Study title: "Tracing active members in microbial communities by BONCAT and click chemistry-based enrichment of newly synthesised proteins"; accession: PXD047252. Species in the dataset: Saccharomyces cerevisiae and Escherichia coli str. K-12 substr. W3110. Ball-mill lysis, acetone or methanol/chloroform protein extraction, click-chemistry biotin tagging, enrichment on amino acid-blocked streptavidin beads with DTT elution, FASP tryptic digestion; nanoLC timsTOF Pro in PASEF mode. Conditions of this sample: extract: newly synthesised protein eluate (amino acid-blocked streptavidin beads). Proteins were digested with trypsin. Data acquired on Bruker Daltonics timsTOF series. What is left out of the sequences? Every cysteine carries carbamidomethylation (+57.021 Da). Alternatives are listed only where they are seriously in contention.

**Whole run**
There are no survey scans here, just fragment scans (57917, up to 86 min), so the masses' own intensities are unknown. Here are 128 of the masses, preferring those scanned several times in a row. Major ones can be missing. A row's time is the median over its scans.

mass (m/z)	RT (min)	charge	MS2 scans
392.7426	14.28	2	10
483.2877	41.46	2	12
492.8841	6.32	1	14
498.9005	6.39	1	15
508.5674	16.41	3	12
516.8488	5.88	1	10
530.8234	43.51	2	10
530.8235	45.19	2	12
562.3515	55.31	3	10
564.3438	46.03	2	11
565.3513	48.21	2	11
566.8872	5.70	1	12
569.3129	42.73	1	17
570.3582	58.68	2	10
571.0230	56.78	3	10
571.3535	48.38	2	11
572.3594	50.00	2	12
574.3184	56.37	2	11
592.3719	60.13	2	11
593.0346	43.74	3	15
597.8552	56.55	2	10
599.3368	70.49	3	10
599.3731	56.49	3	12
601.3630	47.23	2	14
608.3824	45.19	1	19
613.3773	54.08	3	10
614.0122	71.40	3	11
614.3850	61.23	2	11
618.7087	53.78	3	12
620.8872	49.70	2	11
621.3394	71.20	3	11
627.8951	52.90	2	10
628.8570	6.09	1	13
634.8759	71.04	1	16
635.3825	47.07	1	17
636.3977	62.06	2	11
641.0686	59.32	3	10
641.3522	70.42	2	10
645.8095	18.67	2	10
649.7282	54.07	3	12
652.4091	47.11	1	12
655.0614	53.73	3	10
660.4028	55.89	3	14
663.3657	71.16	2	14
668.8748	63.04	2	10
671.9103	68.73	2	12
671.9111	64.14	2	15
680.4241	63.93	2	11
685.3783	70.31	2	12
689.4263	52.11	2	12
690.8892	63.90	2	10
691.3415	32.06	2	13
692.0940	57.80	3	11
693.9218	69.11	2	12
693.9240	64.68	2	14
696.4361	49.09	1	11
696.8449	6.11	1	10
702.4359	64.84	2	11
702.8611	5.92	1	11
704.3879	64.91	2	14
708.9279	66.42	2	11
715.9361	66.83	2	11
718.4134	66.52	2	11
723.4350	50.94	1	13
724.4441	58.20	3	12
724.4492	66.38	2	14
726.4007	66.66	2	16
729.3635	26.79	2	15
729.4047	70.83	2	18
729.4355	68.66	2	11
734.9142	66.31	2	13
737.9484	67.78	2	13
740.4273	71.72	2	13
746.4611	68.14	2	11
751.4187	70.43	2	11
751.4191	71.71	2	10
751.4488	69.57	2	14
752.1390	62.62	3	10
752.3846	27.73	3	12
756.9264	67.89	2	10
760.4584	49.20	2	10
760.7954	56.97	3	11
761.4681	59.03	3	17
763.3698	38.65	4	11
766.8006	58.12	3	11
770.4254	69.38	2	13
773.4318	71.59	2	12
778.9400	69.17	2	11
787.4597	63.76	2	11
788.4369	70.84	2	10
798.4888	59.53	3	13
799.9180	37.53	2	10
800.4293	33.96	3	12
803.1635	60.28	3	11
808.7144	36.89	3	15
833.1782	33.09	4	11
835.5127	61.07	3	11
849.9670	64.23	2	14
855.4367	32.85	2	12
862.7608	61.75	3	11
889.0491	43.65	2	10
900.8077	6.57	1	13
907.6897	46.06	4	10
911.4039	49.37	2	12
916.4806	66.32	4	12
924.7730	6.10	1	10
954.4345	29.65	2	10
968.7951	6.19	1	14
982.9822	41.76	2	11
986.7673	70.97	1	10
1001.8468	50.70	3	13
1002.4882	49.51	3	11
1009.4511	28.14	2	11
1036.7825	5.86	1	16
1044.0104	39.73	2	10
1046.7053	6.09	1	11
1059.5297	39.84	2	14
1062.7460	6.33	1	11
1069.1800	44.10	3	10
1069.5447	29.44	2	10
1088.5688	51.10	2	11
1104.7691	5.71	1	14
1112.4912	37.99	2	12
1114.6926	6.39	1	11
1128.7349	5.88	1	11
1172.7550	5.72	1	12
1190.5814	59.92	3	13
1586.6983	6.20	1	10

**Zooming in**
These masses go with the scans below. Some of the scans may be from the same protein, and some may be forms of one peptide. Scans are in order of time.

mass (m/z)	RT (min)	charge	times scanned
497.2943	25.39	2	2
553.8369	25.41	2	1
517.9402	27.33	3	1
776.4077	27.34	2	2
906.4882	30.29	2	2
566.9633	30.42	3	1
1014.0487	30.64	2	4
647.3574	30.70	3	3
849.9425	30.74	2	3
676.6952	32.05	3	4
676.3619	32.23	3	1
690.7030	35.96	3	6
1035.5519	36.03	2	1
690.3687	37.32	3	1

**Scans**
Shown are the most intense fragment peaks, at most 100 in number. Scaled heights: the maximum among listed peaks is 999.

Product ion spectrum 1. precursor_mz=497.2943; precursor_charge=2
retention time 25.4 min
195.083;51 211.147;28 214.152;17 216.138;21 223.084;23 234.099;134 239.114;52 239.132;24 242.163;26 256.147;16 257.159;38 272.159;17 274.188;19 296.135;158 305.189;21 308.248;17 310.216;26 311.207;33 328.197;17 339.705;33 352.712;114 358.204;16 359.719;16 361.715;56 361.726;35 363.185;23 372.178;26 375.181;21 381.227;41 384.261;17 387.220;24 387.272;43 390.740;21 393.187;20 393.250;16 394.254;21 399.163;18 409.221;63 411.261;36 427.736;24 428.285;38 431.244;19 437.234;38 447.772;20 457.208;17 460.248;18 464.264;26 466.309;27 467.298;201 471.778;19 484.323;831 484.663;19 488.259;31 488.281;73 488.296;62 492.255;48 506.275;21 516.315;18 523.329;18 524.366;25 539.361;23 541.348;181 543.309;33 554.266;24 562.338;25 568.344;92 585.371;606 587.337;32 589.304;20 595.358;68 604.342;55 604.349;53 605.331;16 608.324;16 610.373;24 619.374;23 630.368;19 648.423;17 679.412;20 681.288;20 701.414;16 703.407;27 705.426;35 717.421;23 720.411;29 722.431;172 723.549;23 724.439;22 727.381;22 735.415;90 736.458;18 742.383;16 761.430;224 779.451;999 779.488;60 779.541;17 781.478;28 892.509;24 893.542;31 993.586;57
Annotation:
| m/z | ion |
|---|---|
| 239.114 | internal HT |
| 257.159 | y2-NH3 |
| 272.159 | b3 |
| 274.188 | y2 |
| 296.135 | internal GHT |
| 352.712 | y6-H2O^2 |
| 361.715 | y6^2 |
| 381.227 | y7-H2O^2 |
| 387.272 | y3 |
| 393.187 | internal GHTP |
| 409.221 | b4 |
| 411.261 | internal TPLV |
| 467.298 | y4-NH3 |
| 484.323 | y4 |
| 488.296 | parent-H2O^2 |
| 492.255 | b5-H2O |
| 568.344 | y5-NH3 |
| 585.371 | y5 |
| 589.304 | b6-H2O |
| 720.411 | b7 |
| 722.431 | y6 |
| 761.430 | y7-H2O |
| 779.451 | y7 |
| 993.586 | parent |
Possible sequences:
#1 TIGHTPLVR (confidence 0.99)

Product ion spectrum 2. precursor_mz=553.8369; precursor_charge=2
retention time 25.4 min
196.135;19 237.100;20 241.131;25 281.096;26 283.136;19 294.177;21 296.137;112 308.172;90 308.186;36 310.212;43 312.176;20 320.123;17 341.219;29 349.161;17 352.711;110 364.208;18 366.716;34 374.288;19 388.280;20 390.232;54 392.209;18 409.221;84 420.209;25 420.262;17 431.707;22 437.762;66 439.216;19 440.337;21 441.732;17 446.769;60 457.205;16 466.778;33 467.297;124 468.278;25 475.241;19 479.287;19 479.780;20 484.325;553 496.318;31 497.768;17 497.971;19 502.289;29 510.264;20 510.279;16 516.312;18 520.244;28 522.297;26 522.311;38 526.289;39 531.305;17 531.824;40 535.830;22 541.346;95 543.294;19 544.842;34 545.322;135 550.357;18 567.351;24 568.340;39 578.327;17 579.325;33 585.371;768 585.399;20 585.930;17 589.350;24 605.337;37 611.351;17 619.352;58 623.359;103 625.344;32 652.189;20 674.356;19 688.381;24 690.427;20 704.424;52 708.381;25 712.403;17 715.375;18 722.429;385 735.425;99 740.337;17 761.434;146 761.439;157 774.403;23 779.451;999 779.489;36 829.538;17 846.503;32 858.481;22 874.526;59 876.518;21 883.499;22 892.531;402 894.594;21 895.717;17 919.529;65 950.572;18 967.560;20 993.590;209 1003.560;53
Against scan 1, this peptide measures about 113.09 Da heavier. Recurring here: scan 1's y4, y5, y6 and y7. Shifted by that mass: that scan's b4 to 522.297 (b5 here).
Annotation:
| m/z | ion |
|---|---|
| 296.137 | internal GHT |
| 308.172 | internal IGH |
| 310.212 | b3-H2O |
| 312.176 | b6^2 |
| 352.711 | y6-H2O^2 |
| 390.232 | y7^2 |
| 409.221 | internal TIGH |
| 437.762 | y8-H2O^2 |
| 446.769 | y8^2 |
| 466.778 | b9^2 |
| 467.297 | y4-NH3 |
| 484.325 | y4 |
| 522.297 | b5 |
| 544.842 | parent-H2O^2 |
| 545.322 | parent-NH3^2 |
| 567.351 | y5-H2O |
| 568.340 | y5-NH3 |
| 585.371 | y5 |
| 605.337 | b6-H2O |
| 623.359 | b6 |
| 704.424 | y6-H2O |
| 722.429 | y6 |
| 761.439 | y7-H2O |
| 779.451 | y7 |
| 874.526 | y8-H2O |
| 892.531 | y8 |
| 993.590 | y9 |
Possible sequences:
#1 LTIGHTPLVR (confidence 0.99)

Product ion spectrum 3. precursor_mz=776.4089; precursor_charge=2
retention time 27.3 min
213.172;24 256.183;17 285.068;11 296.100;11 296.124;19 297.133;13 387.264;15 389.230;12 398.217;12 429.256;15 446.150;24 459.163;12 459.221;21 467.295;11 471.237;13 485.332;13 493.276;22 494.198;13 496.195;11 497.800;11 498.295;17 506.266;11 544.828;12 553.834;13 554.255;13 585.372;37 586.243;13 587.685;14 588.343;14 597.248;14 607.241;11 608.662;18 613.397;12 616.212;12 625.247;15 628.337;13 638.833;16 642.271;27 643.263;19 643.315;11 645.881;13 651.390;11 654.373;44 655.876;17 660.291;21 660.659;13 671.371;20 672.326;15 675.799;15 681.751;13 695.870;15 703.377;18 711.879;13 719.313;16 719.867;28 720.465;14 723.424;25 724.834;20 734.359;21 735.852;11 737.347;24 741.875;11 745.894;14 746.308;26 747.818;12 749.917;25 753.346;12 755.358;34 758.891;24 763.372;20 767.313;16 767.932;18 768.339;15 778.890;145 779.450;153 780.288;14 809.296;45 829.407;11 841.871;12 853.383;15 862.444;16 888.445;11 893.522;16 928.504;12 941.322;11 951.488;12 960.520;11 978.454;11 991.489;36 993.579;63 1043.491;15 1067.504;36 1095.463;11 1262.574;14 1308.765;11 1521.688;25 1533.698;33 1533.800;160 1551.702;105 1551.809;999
Compared with scan 2, the neutral mass is about 445.14 Da heavier. Recurring here: scan 2's y5, y7 and y9.
Annotation:
| m/z | ion |
|---|---|
| 387.264 | y3 |
| 446.150 | b4 |
| 467.295 | y4-NH3 |
| 544.828 | y10-H2O^2 |
| 553.834 | y10^2 |
| 585.372 | y5 |
| 588.343 | y11-H2O^2 |
| 642.271 | b6-H2O |
| 643.263 | b6-NH3 |
| 654.373 | y12^2 |
| 660.291 | b6 |
| 703.377 | y13-NH3^2 |
| 711.879 | y13^2 |
| 755.358 | b7-H2O |
| 779.450 | y7 |
| 993.579 | y9 |
| 1551.809 | parent |
Possible sequences:
#1 EDNSLTIGHTPLVR (confidence 0.99)

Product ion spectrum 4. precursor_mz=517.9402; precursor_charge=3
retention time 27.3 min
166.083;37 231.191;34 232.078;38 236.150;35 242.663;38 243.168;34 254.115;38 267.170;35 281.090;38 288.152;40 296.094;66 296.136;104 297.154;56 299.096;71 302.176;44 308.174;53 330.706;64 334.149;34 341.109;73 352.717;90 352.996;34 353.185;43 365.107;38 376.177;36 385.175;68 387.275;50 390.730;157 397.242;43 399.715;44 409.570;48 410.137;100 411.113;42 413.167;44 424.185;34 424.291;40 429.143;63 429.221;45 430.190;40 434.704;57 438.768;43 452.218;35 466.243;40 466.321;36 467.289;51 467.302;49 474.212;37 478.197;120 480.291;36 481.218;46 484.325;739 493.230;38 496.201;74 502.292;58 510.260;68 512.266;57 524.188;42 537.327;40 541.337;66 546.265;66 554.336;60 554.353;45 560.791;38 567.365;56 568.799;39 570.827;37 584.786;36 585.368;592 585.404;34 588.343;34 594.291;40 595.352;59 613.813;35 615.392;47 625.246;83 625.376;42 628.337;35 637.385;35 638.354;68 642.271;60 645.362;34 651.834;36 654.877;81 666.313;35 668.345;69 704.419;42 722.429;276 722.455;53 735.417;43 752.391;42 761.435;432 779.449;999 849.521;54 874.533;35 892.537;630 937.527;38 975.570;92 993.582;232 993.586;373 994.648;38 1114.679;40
The same neutral mass as scan 3, at another charge and at about the same time. Shared peaks include scan 3's y3, y5, y7 and y9.
Annotation:
| m/z | ion |
|---|---|
| 242.663 | y4^2 |
| 296.136 | internal GHT |
| 341.109 | b3-H2O |
| 352.717 | y6-H2O^2 |
| 387.275 | y3 |
| 430.190 | internal DNSL |
| 467.302 | y4-NH3 |
| 484.325 | y4 |
| 512.266 | parent-NH3^3 |
| 567.365 | y5-H2O |
| 585.368 | y5 |
| 588.343 | y11-H2O^2 |
| 642.271 | b6-H2O |
| 645.362 | y12-H2O^2 |
| 704.419 | y6-H2O |
| 722.429 | y6 |
| 761.435 | y7-H2O |
| 779.449 | y7 |
| 874.533 | y8-H2O |
| 892.537 | y8 |
| 975.570 | y9-H2O |
| 993.586 | y9 |
Possible sequences:
#1 EDNSLTIGHTPLVR (confidence 0.99)

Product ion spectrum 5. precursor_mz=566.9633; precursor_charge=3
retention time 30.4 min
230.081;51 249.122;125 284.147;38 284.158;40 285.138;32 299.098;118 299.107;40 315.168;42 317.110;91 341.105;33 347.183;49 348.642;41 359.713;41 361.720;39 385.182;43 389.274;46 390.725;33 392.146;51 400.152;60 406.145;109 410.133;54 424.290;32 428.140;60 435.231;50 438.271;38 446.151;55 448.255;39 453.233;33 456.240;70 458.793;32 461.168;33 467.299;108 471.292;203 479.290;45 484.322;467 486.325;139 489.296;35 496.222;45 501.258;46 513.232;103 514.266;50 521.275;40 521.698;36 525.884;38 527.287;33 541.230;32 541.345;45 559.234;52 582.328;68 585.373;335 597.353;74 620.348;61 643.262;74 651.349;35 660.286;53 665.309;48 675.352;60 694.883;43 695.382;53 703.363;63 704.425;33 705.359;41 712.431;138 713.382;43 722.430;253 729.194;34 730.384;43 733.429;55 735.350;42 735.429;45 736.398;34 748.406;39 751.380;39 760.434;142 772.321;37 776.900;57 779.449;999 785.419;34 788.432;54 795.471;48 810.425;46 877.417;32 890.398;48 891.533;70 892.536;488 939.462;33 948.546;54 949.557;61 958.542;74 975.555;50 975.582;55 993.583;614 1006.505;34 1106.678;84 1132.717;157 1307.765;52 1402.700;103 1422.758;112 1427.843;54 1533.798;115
Against scan 3, this peptide measures about 147.06 Da heavier. Shared peaks include scan 3's y5, y7 and y9.
Annotation:
| m/z | ion |
|---|---|
| 249.122 | a2 |
| 299.098 | internal DNS-H2O |
| 315.168 | internal NSL |
| 317.110 | internal DNS |
| 361.720 | y6^2 |
| 392.146 | b3 |
| 446.151 | internal EDNS |
| 467.299 | y4-NH3 |
| 484.322 | y4 |
| 585.373 | y5 |
| 597.353 | y11^2 |
| 703.363 | y13-NH3^2 |
| 704.425 | y6-H2O |
| 722.430 | y6 |
| 779.449 | y7 |
| 892.536 | y8 |
| 975.582 | y9-H2O |
| 993.583 | y9 |
| 1106.678 | y10 |
| 1307.765 | y12 |
| 1422.758 | y13 |
| 1533.798 | y14-H2O |
Possible sequences:
#1 FEDNSLTIGHTPLVR (confidence 0.99)

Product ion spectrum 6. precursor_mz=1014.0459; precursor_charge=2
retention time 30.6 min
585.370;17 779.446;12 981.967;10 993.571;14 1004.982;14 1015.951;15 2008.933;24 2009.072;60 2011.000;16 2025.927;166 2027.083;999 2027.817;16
Compared with scan 5, this peptide measures about 328.21 Da heavier. Shared peaks include that scan's y5, y7 and y9.
Annotation:
| m/z | ion |
|---|---|
| 585.370 | y5 |
| 779.446 | y7 |
| 993.571 | y9 |
| 2027.083 | parent |
Possible sequences:
#1 SKIFEDNSLTIGHTPLVR (confidence 0.60)
#2 another sequence or form (confidence 0.40)

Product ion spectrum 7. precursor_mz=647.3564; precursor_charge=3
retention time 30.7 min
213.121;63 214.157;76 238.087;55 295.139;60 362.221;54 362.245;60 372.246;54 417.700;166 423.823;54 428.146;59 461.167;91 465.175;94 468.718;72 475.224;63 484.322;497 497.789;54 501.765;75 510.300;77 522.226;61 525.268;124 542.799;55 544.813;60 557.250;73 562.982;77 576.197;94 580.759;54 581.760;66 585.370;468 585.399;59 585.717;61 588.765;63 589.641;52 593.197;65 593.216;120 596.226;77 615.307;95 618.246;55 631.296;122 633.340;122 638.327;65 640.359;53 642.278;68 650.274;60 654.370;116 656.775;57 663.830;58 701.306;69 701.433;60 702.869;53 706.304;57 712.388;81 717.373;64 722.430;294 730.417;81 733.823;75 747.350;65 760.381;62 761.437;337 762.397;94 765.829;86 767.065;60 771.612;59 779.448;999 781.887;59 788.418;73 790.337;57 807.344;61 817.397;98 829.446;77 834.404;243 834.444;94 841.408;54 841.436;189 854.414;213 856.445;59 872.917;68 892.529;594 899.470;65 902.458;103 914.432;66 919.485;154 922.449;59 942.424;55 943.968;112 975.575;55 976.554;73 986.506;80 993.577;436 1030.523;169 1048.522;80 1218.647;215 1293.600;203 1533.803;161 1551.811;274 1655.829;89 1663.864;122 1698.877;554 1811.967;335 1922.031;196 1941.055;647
Compared with scan 5, this peptide measures about 241.18 Da heavier. Shared peaks include that scan's y4, y5, y6, y7, y8 and y9.
Annotation:
| m/z | ion |
|---|---|
| 417.700 | b7^2 |
| 484.322 | y4 |
| 585.370 | y5 |
| 615.307 | b5-H2O |
| 654.370 | y12^2 |
| 722.430 | y6 |
| 761.437 | y7-H2O |
| 779.448 | y7 |
| 834.404 | b7 |
| 841.436 | y15-NH3^2 |
| 892.529 | y8 |
| 975.575 | y9-H2O |
| 976.554 | y9-NH3 |
| 993.577 | y9 |
| 1030.523 | b9-H2O |
| 1048.522 | b9 |
| 1218.647 | b11 |
| 1533.803 | y14-H2O |
| 1551.811 | y14 |
| 1698.877 | y15 |
| 1811.967 | y16 |
Possible sequences:
#1 KIFEDNSLTIGHTPLVR (confidence 0.99)

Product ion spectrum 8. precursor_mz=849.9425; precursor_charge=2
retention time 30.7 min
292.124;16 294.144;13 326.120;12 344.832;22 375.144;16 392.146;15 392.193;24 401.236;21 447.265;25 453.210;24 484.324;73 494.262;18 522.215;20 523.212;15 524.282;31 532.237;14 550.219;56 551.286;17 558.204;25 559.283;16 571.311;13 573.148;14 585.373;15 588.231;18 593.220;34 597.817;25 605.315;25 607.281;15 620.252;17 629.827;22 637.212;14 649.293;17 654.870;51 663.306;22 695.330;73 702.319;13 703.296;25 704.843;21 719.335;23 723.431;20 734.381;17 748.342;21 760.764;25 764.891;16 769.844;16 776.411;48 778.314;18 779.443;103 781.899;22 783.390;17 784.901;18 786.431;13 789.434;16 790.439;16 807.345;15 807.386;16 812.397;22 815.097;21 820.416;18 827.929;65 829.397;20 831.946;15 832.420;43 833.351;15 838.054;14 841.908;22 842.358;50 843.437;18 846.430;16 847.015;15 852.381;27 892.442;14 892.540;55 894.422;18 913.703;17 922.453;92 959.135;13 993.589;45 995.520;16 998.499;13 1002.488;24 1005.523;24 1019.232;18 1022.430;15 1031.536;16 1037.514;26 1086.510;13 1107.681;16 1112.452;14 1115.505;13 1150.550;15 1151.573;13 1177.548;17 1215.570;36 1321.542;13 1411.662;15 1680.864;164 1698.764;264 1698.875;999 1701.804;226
The same neutral mass as scan 5, in a different charge state and at about the same time. Shared peaks include scan 5's b3, y4, y5, y7, y8 and y9.
Annotation:
| m/z | ion |
|---|---|
| 392.146 | b3 |
| 484.324 | y4 |
| 585.373 | y5 |
| 593.220 | b5 |
| 704.843 | b13-NH3^2 |
| 776.411 | y14^2 |
| 779.443 | y7 |
| 807.345 | b7 |
| 892.540 | y8 |
| 993.589 | y9 |
| 1215.570 | b11 |
| 1698.875 | parent |
Possible sequences:
#1 FEDNSLTIGHTPLVR (confidence 0.90)

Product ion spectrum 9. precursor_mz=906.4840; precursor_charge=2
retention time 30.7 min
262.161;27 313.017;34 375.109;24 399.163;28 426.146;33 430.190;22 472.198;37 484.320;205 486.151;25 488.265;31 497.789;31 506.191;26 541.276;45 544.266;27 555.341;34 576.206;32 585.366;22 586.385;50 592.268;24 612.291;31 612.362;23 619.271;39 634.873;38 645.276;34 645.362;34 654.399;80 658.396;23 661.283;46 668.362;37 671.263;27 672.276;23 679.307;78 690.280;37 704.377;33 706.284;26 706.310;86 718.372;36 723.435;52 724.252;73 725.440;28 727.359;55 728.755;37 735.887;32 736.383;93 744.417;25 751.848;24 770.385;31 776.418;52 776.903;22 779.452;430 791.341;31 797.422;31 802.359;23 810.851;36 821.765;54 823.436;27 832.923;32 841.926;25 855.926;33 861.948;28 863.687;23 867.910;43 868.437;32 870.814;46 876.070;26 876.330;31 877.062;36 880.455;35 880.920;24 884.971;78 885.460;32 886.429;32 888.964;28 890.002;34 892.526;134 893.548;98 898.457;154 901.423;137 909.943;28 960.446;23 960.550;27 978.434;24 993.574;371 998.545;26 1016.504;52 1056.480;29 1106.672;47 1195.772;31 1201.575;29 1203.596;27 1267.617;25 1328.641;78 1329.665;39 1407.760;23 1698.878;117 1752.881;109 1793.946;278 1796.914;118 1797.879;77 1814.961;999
Relative to scan 8, the neutral mass is about 113.08 Da heavier. The peaks in common include that scan's y4, y5, y7, y8, y9 and y14^2. Shifted by that mass: scan 8's b5 to 706.310 (b6 here), b11 to 1328.641 (b12 here).
Annotation:
| m/z | ion |
|---|---|
| 430.190 | internal DNSL |
| 484.320 | y4 |
| 506.191 | internal FEDN |
| 585.366 | y5 |
| 619.271 | b5 |
| 645.362 | y12-H2O^2 |
| 706.310 | b6 |
| 776.418 | y14^2 |
| 779.452 | y7 |
| 802.359 | b7-NH3 |
| 892.526 | y8 |
| 993.574 | y9 |
| 1016.504 | b9-NH3 |
| 1106.672 | y10 |
| 1328.641 | b12 |
| 1698.878 | y15 |
Possible sequences:
#1 IFEDNSLTIGHTPLVR (confidence 0.99)

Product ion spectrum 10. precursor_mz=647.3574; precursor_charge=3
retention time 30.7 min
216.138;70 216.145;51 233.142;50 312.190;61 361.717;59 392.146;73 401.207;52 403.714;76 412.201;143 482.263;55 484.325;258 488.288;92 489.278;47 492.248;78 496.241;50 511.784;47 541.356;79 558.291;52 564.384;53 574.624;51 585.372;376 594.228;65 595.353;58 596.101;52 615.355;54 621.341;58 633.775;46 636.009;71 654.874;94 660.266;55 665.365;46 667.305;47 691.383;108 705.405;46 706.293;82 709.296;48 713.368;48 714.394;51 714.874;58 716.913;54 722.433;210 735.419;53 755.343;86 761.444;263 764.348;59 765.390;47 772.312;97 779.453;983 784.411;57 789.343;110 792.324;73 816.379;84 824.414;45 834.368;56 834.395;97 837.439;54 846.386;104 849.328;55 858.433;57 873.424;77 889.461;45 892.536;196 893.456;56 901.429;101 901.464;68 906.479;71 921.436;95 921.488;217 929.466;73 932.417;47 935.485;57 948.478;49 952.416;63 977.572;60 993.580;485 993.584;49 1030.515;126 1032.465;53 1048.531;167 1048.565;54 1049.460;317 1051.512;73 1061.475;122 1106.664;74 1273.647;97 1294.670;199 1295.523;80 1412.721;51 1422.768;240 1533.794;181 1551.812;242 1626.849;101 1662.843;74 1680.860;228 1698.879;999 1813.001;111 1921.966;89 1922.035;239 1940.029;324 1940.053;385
Same precursor as scan 7 and at about the same time. The peaks in common include scan 7's y4, y5, y6, y7, y8, y9, y14 and y15.
Annotation:
| m/z | ion |
|---|---|
| 312.190 | internal TPL |
| 361.717 | y6^2 |
| 392.146 | internal FED |
| 484.325 | y4 |
| 488.288 | y9-H2O^2 |
| 585.372 | y5 |
| 705.405 | y6-NH3 |
| 722.433 | y6 |
| 761.444 | y7-H2O |
| 779.453 | y7 |
| 834.395 | b7 |
| 892.536 | y8 |
| 906.479 | y16^2 |
| 929.466 | b8-H2O |
| 993.584 | y9 |
| 1030.515 | b9-H2O |
| 1048.531 | b9 |
| 1106.664 | y10 |
| 1422.768 | y13 |
| 1533.794 | y14-H2O |
| 1551.812 | y14 |
| 1680.860 | y15-H2O |
| 1698.879 | y15 |
| 1940.053 | parent |
Possible sequences:
#1 KIFEDNSLTIGHTPLVR (confidence 0.99)

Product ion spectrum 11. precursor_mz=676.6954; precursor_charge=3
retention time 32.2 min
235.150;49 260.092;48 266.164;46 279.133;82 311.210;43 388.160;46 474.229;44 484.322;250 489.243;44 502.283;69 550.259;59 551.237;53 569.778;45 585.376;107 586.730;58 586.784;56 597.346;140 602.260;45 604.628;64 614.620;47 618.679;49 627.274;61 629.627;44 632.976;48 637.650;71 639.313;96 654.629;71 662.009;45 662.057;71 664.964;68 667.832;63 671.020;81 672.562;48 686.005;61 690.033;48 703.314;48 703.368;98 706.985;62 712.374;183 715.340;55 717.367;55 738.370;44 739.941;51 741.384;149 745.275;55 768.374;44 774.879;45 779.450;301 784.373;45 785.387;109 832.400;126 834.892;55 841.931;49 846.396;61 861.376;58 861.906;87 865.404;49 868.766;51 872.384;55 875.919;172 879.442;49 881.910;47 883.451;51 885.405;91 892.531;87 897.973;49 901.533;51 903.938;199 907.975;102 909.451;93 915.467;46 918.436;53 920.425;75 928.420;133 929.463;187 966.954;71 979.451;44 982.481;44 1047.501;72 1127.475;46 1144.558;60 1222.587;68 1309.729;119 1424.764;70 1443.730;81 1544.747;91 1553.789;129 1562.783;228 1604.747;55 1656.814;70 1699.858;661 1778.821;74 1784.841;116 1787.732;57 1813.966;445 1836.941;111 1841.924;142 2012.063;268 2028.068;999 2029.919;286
Against scan 10, this peptide measures about 88.01 Da heavier. The peaks in common include that scan's y4, y5, y7 and y8.
Annotation:
| m/z | ion |
|---|---|
| 311.210 | b3-H2O |
| 484.322 | y4 |
| 585.376 | y5 |
| 597.346 | y11^2 |
| 671.020 | parent-NH3^3 |
| 703.368 | y13-H2O^2 |
| 712.374 | y13^2 |
| 768.374 | y14-NH3^2 |
| 779.450 | y7 |
| 841.931 | y15-NH3^2 |
| 892.531 | y8 |
| 897.973 | y16-H2O^2 |
| 1443.730 | b13 |
| 1544.747 | b14 |
| 1699.858 | y15 |
| 1836.941 | b17-NH3 |
| 2028.068 | parent |
Possible sequences:
#1 SKIFEDN(+0.98)SLTIGHTPLVR (confidence 0.70)
#2 another sequence or form (confidence 0.30)

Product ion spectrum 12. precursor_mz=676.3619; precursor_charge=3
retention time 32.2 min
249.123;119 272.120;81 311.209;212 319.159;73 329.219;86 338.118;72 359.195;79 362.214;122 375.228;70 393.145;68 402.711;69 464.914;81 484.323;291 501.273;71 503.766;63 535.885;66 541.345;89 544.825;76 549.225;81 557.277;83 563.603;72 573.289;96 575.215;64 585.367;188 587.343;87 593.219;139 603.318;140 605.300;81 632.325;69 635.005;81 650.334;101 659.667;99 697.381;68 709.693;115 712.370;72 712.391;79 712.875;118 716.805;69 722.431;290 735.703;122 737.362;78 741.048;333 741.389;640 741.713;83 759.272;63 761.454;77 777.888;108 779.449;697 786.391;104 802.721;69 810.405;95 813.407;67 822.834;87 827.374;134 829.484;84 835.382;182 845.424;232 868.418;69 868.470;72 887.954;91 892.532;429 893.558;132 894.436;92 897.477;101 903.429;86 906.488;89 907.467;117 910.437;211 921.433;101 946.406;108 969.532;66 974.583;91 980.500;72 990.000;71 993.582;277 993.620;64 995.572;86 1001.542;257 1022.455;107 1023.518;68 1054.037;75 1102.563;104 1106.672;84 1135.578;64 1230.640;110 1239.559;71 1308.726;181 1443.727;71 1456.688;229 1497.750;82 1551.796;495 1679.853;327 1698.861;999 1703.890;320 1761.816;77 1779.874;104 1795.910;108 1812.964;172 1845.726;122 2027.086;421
Compared with scan 10, the neutral mass is about 87.01 Da heavier. The peaks in common include that scan's y6, y7, y8, y9, y10, y14, y15 and y16^2.
Annotation:
| m/z | ion |
|---|---|
| 311.209 | b3-H2O |
| 329.219 | b3 |
| 484.323 | y4 |
| 544.825 | y10-H2O^2 |
| 585.367 | y5 |
| 712.875 | b13-H2O^2 |
| 722.431 | y6 |
| 761.454 | y7-H2O |
| 779.449 | y7 |
| 868.470 | b16-H2O^2 |
| 892.532 | y8 |
| 897.477 | y16-H2O^2 |
| 903.429 | b8-H2O |
| 906.488 | y16^2 |
| 921.433 | b8 |
| 993.582 | y9 |
| 1106.672 | y10 |
| 1135.578 | b10 |
| 1230.640 | b11-H2O |
| 1551.796 | y14 |
| 1698.861 | y15 |
| 2027.086 | parent |
Possible sequences:
#1 SKIFEDNSLTIGHTPLVR (confidence 0.90)

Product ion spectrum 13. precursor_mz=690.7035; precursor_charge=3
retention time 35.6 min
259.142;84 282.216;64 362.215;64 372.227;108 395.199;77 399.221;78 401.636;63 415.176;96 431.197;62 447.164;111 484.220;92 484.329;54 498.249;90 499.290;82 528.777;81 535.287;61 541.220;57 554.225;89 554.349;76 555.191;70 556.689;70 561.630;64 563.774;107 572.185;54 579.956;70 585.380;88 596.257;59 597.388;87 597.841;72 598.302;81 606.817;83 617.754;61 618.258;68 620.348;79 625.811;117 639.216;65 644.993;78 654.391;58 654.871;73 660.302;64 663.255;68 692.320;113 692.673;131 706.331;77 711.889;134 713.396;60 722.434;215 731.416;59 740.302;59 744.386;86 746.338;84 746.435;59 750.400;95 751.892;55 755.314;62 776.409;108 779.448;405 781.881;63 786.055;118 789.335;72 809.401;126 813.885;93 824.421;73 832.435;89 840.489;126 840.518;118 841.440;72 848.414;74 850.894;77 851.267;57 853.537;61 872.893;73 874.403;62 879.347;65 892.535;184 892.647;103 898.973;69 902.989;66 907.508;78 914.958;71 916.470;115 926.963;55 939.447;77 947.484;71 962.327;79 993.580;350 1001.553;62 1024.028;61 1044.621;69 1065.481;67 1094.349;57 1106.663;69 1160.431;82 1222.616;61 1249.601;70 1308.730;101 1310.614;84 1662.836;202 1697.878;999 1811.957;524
Annotation:
| m/z | ion |
|---|---|
| 259.142 | b2 |
| 372.227 | b3 |
| 484.329 | y4 |
| 585.380 | y5 |
| 711.889 | y13^2 |
| 722.434 | y6 |
| 746.338 | b6-NH3 |
| 776.409 | y14^2 |
| 779.448 | y7 |
| 841.440 | y15-NH3^2 |
| 892.535 | y8 |
| 898.973 | b16^2 |
| 993.580 | y9 |
| 1106.663 | y10 |
| 1811.957 | y16 |
Possible sequences:
#1 SK(+43.01)IFEDNSLTIGHTPLVR (confidence 0.45)
#2 (+43.01)-SKIFEDNSLTIGHTPLVR (confidence 0.45)
Too few site-determining ions to place the modification firmly.

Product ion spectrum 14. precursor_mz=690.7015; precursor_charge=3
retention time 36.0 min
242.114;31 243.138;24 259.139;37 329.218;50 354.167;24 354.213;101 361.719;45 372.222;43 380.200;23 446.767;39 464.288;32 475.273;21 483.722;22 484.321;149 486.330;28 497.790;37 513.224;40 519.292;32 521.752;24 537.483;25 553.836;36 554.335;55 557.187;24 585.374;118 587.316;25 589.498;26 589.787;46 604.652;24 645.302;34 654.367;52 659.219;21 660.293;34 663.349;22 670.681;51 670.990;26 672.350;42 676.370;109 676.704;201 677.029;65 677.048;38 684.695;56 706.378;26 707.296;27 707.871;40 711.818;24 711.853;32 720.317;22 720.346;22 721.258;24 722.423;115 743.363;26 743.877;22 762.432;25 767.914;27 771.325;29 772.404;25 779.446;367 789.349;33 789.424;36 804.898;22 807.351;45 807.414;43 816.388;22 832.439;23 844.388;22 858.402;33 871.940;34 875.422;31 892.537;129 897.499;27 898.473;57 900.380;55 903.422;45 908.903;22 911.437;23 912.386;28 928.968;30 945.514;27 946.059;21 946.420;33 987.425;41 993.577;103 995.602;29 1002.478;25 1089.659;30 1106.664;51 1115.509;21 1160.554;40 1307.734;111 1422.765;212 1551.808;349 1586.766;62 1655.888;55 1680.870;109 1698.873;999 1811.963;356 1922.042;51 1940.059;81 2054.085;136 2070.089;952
Against scan 12, the neutral mass is about 43.02 Da heavier. Shared peaks include scan 12's y5, y6, y7, y8, y9, y10, y14 and y15.
Annotation:
| m/z | ion |
|---|---|
| 242.114 | b2-NH3 |
| 259.139 | b2 |
| 354.213 | b3-H2O |
| 361.719 | y6^2 |
| 372.222 | b3 |
| 446.767 | y8^2 |
| 484.321 | y4 |
| 519.292 | b4 |
| 553.836 | y10^2 |
| 585.374 | y5 |
| 589.787 | b10^2 |
| 654.367 | y12^2 |
| 684.695 | parent-H2O^3 |
| 722.423 | y6 |
| 743.363 | b13^2 |
| 762.432 | y7-NH3 |
| 779.446 | y7 |
| 892.537 | y8 |
| 946.420 | b8-H2O |
| 993.577 | y9 |
| 1089.659 | y10-NH3 |
| 1106.664 | y10 |
| 1160.554 | b10-H2O |
| 1307.734 | y12 |
| 1422.765 | y13 |
| 1551.808 | y14 |
| 1586.766 | b14 |
| 1680.870 | y15-H2O |
| 1698.873 | y15 |
| 1811.963 | y16 |
| 1922.042 | y17-H2O |
| 1940.059 | y17 |
| 2070.089 | parent |
Possible sequences:
#1 (+43.01)-SKIFEDNSLTIGHTPLVR (confidence 0.70)
#2 SK(+43.01)IFEDNSLTIGHTPLVR (confidence 0.15)
#3 another sequence or form (confidence 0.15)
Too few site-determining ions to place the modification firmly.

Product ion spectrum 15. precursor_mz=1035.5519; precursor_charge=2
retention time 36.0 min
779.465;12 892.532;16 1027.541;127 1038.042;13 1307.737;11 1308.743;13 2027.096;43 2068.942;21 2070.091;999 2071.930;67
Annotation:
| m/z | ion |
|---|---|
| 779.465 | y7 |
| 892.532 | y8 |
| 1307.737 | y12 |
| 1308.743 | y12 13C |
| 2070.091 | parent |
Possible sequences:
#1 (+43.01)-SKIFEDNSLTIGHTPLVR (confidence 0.30)
#2 another sequence or form (confidence 0.70)

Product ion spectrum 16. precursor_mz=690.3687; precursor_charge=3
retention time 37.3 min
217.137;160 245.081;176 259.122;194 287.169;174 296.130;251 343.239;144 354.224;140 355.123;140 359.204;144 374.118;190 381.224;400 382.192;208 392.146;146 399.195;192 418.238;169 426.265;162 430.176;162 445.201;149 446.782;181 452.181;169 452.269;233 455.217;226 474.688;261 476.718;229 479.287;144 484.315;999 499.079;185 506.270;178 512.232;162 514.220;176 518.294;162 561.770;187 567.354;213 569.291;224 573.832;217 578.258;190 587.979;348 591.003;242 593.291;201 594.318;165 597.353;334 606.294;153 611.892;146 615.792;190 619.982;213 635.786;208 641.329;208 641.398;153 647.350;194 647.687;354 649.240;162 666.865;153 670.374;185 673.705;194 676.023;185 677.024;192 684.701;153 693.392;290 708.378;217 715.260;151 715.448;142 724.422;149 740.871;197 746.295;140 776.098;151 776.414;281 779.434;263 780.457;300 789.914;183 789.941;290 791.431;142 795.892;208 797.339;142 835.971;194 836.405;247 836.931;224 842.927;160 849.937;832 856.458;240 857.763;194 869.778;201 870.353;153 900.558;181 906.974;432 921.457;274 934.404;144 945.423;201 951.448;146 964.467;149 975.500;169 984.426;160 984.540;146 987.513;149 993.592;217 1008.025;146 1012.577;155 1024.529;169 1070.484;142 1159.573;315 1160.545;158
Compared with scan 9, this peptide measures about 257.13 Da heavier. The peaks in common include scan 9's y4, y9 and y14^2.
Annotation:
| m/z | ion |
|---|---|
| 343.239 | a3 |
| 381.224 | y7-H2O^2 |
| 392.146 | internal FED |
| 484.315 | y4 |
| 518.294 | b4 |
| 567.354 | y5-H2O |
| 597.353 | y11^2 |
| 647.350 | b5 |
| 684.701 | parent-NH3^3 |
| 776.414 | y14^2 |
| 849.937 | y15^2 |
| 945.423 | b8-H2O |
| 993.592 | y9 |
| 1159.573 | b10-H2O |
| 1160.545 | b10-NH3 |
Possible sequences:
#1 (+42.01)-SKIFEDNSLTIGHTPLVR (confidence 0.70)
#2 SK(+42.01)IFEDNSLTIGHTPLVR (confidence 0.20)
Too few site-determining ions to place the modification firmly.

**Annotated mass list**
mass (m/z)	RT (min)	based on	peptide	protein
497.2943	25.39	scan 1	TIGHTPLVR	cysK
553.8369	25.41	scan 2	LTIGHTPLVR	cysK
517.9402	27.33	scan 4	EDNSLTIGHTPLVR	cysK
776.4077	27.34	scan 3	EDNSLTIGHTPLVR	cysK
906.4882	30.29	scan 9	IFEDNSLTIGHTPLVR	cysK
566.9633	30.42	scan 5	FEDNSLTIGHTPLVR	cysK
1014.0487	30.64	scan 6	SKIFEDNSLTIGHTPLVR (uncertain)	cysK, if the peptide is right
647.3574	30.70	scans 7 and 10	KIFEDNSLTIGHTPLVR	cysK
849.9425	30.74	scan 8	FEDNSLTIGHTPLVR	cysK
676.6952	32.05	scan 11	SKIFEDN(+0.98)SLTIGHTPLVR (uncertain)	cysK, if the peptide is right
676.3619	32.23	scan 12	SKIFEDNSLTIGHTPLVR	cysK
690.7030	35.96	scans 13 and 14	(+43.01)-SKIFEDNSLTIGHTPLVR (site uncertain)	cysK
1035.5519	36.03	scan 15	(+43.01)-SKIFEDNSLTIGHTPLVR (only a guess)	cysK, if the peptide is right
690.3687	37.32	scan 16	(+42.01)-SKIFEDNSLTIGHTPLVR (site uncertain)	cysK

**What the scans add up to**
- Scans 1, 2, 3, 4, 5, 7, 8, 9, 10, 12, 13, 14 and 16: 7 peptides of Cysteine synthase A (cysK, P0ABK6). These scans cover residues 2-19 of its 323 residues. Scans 6, 11 and 15 may belong here too.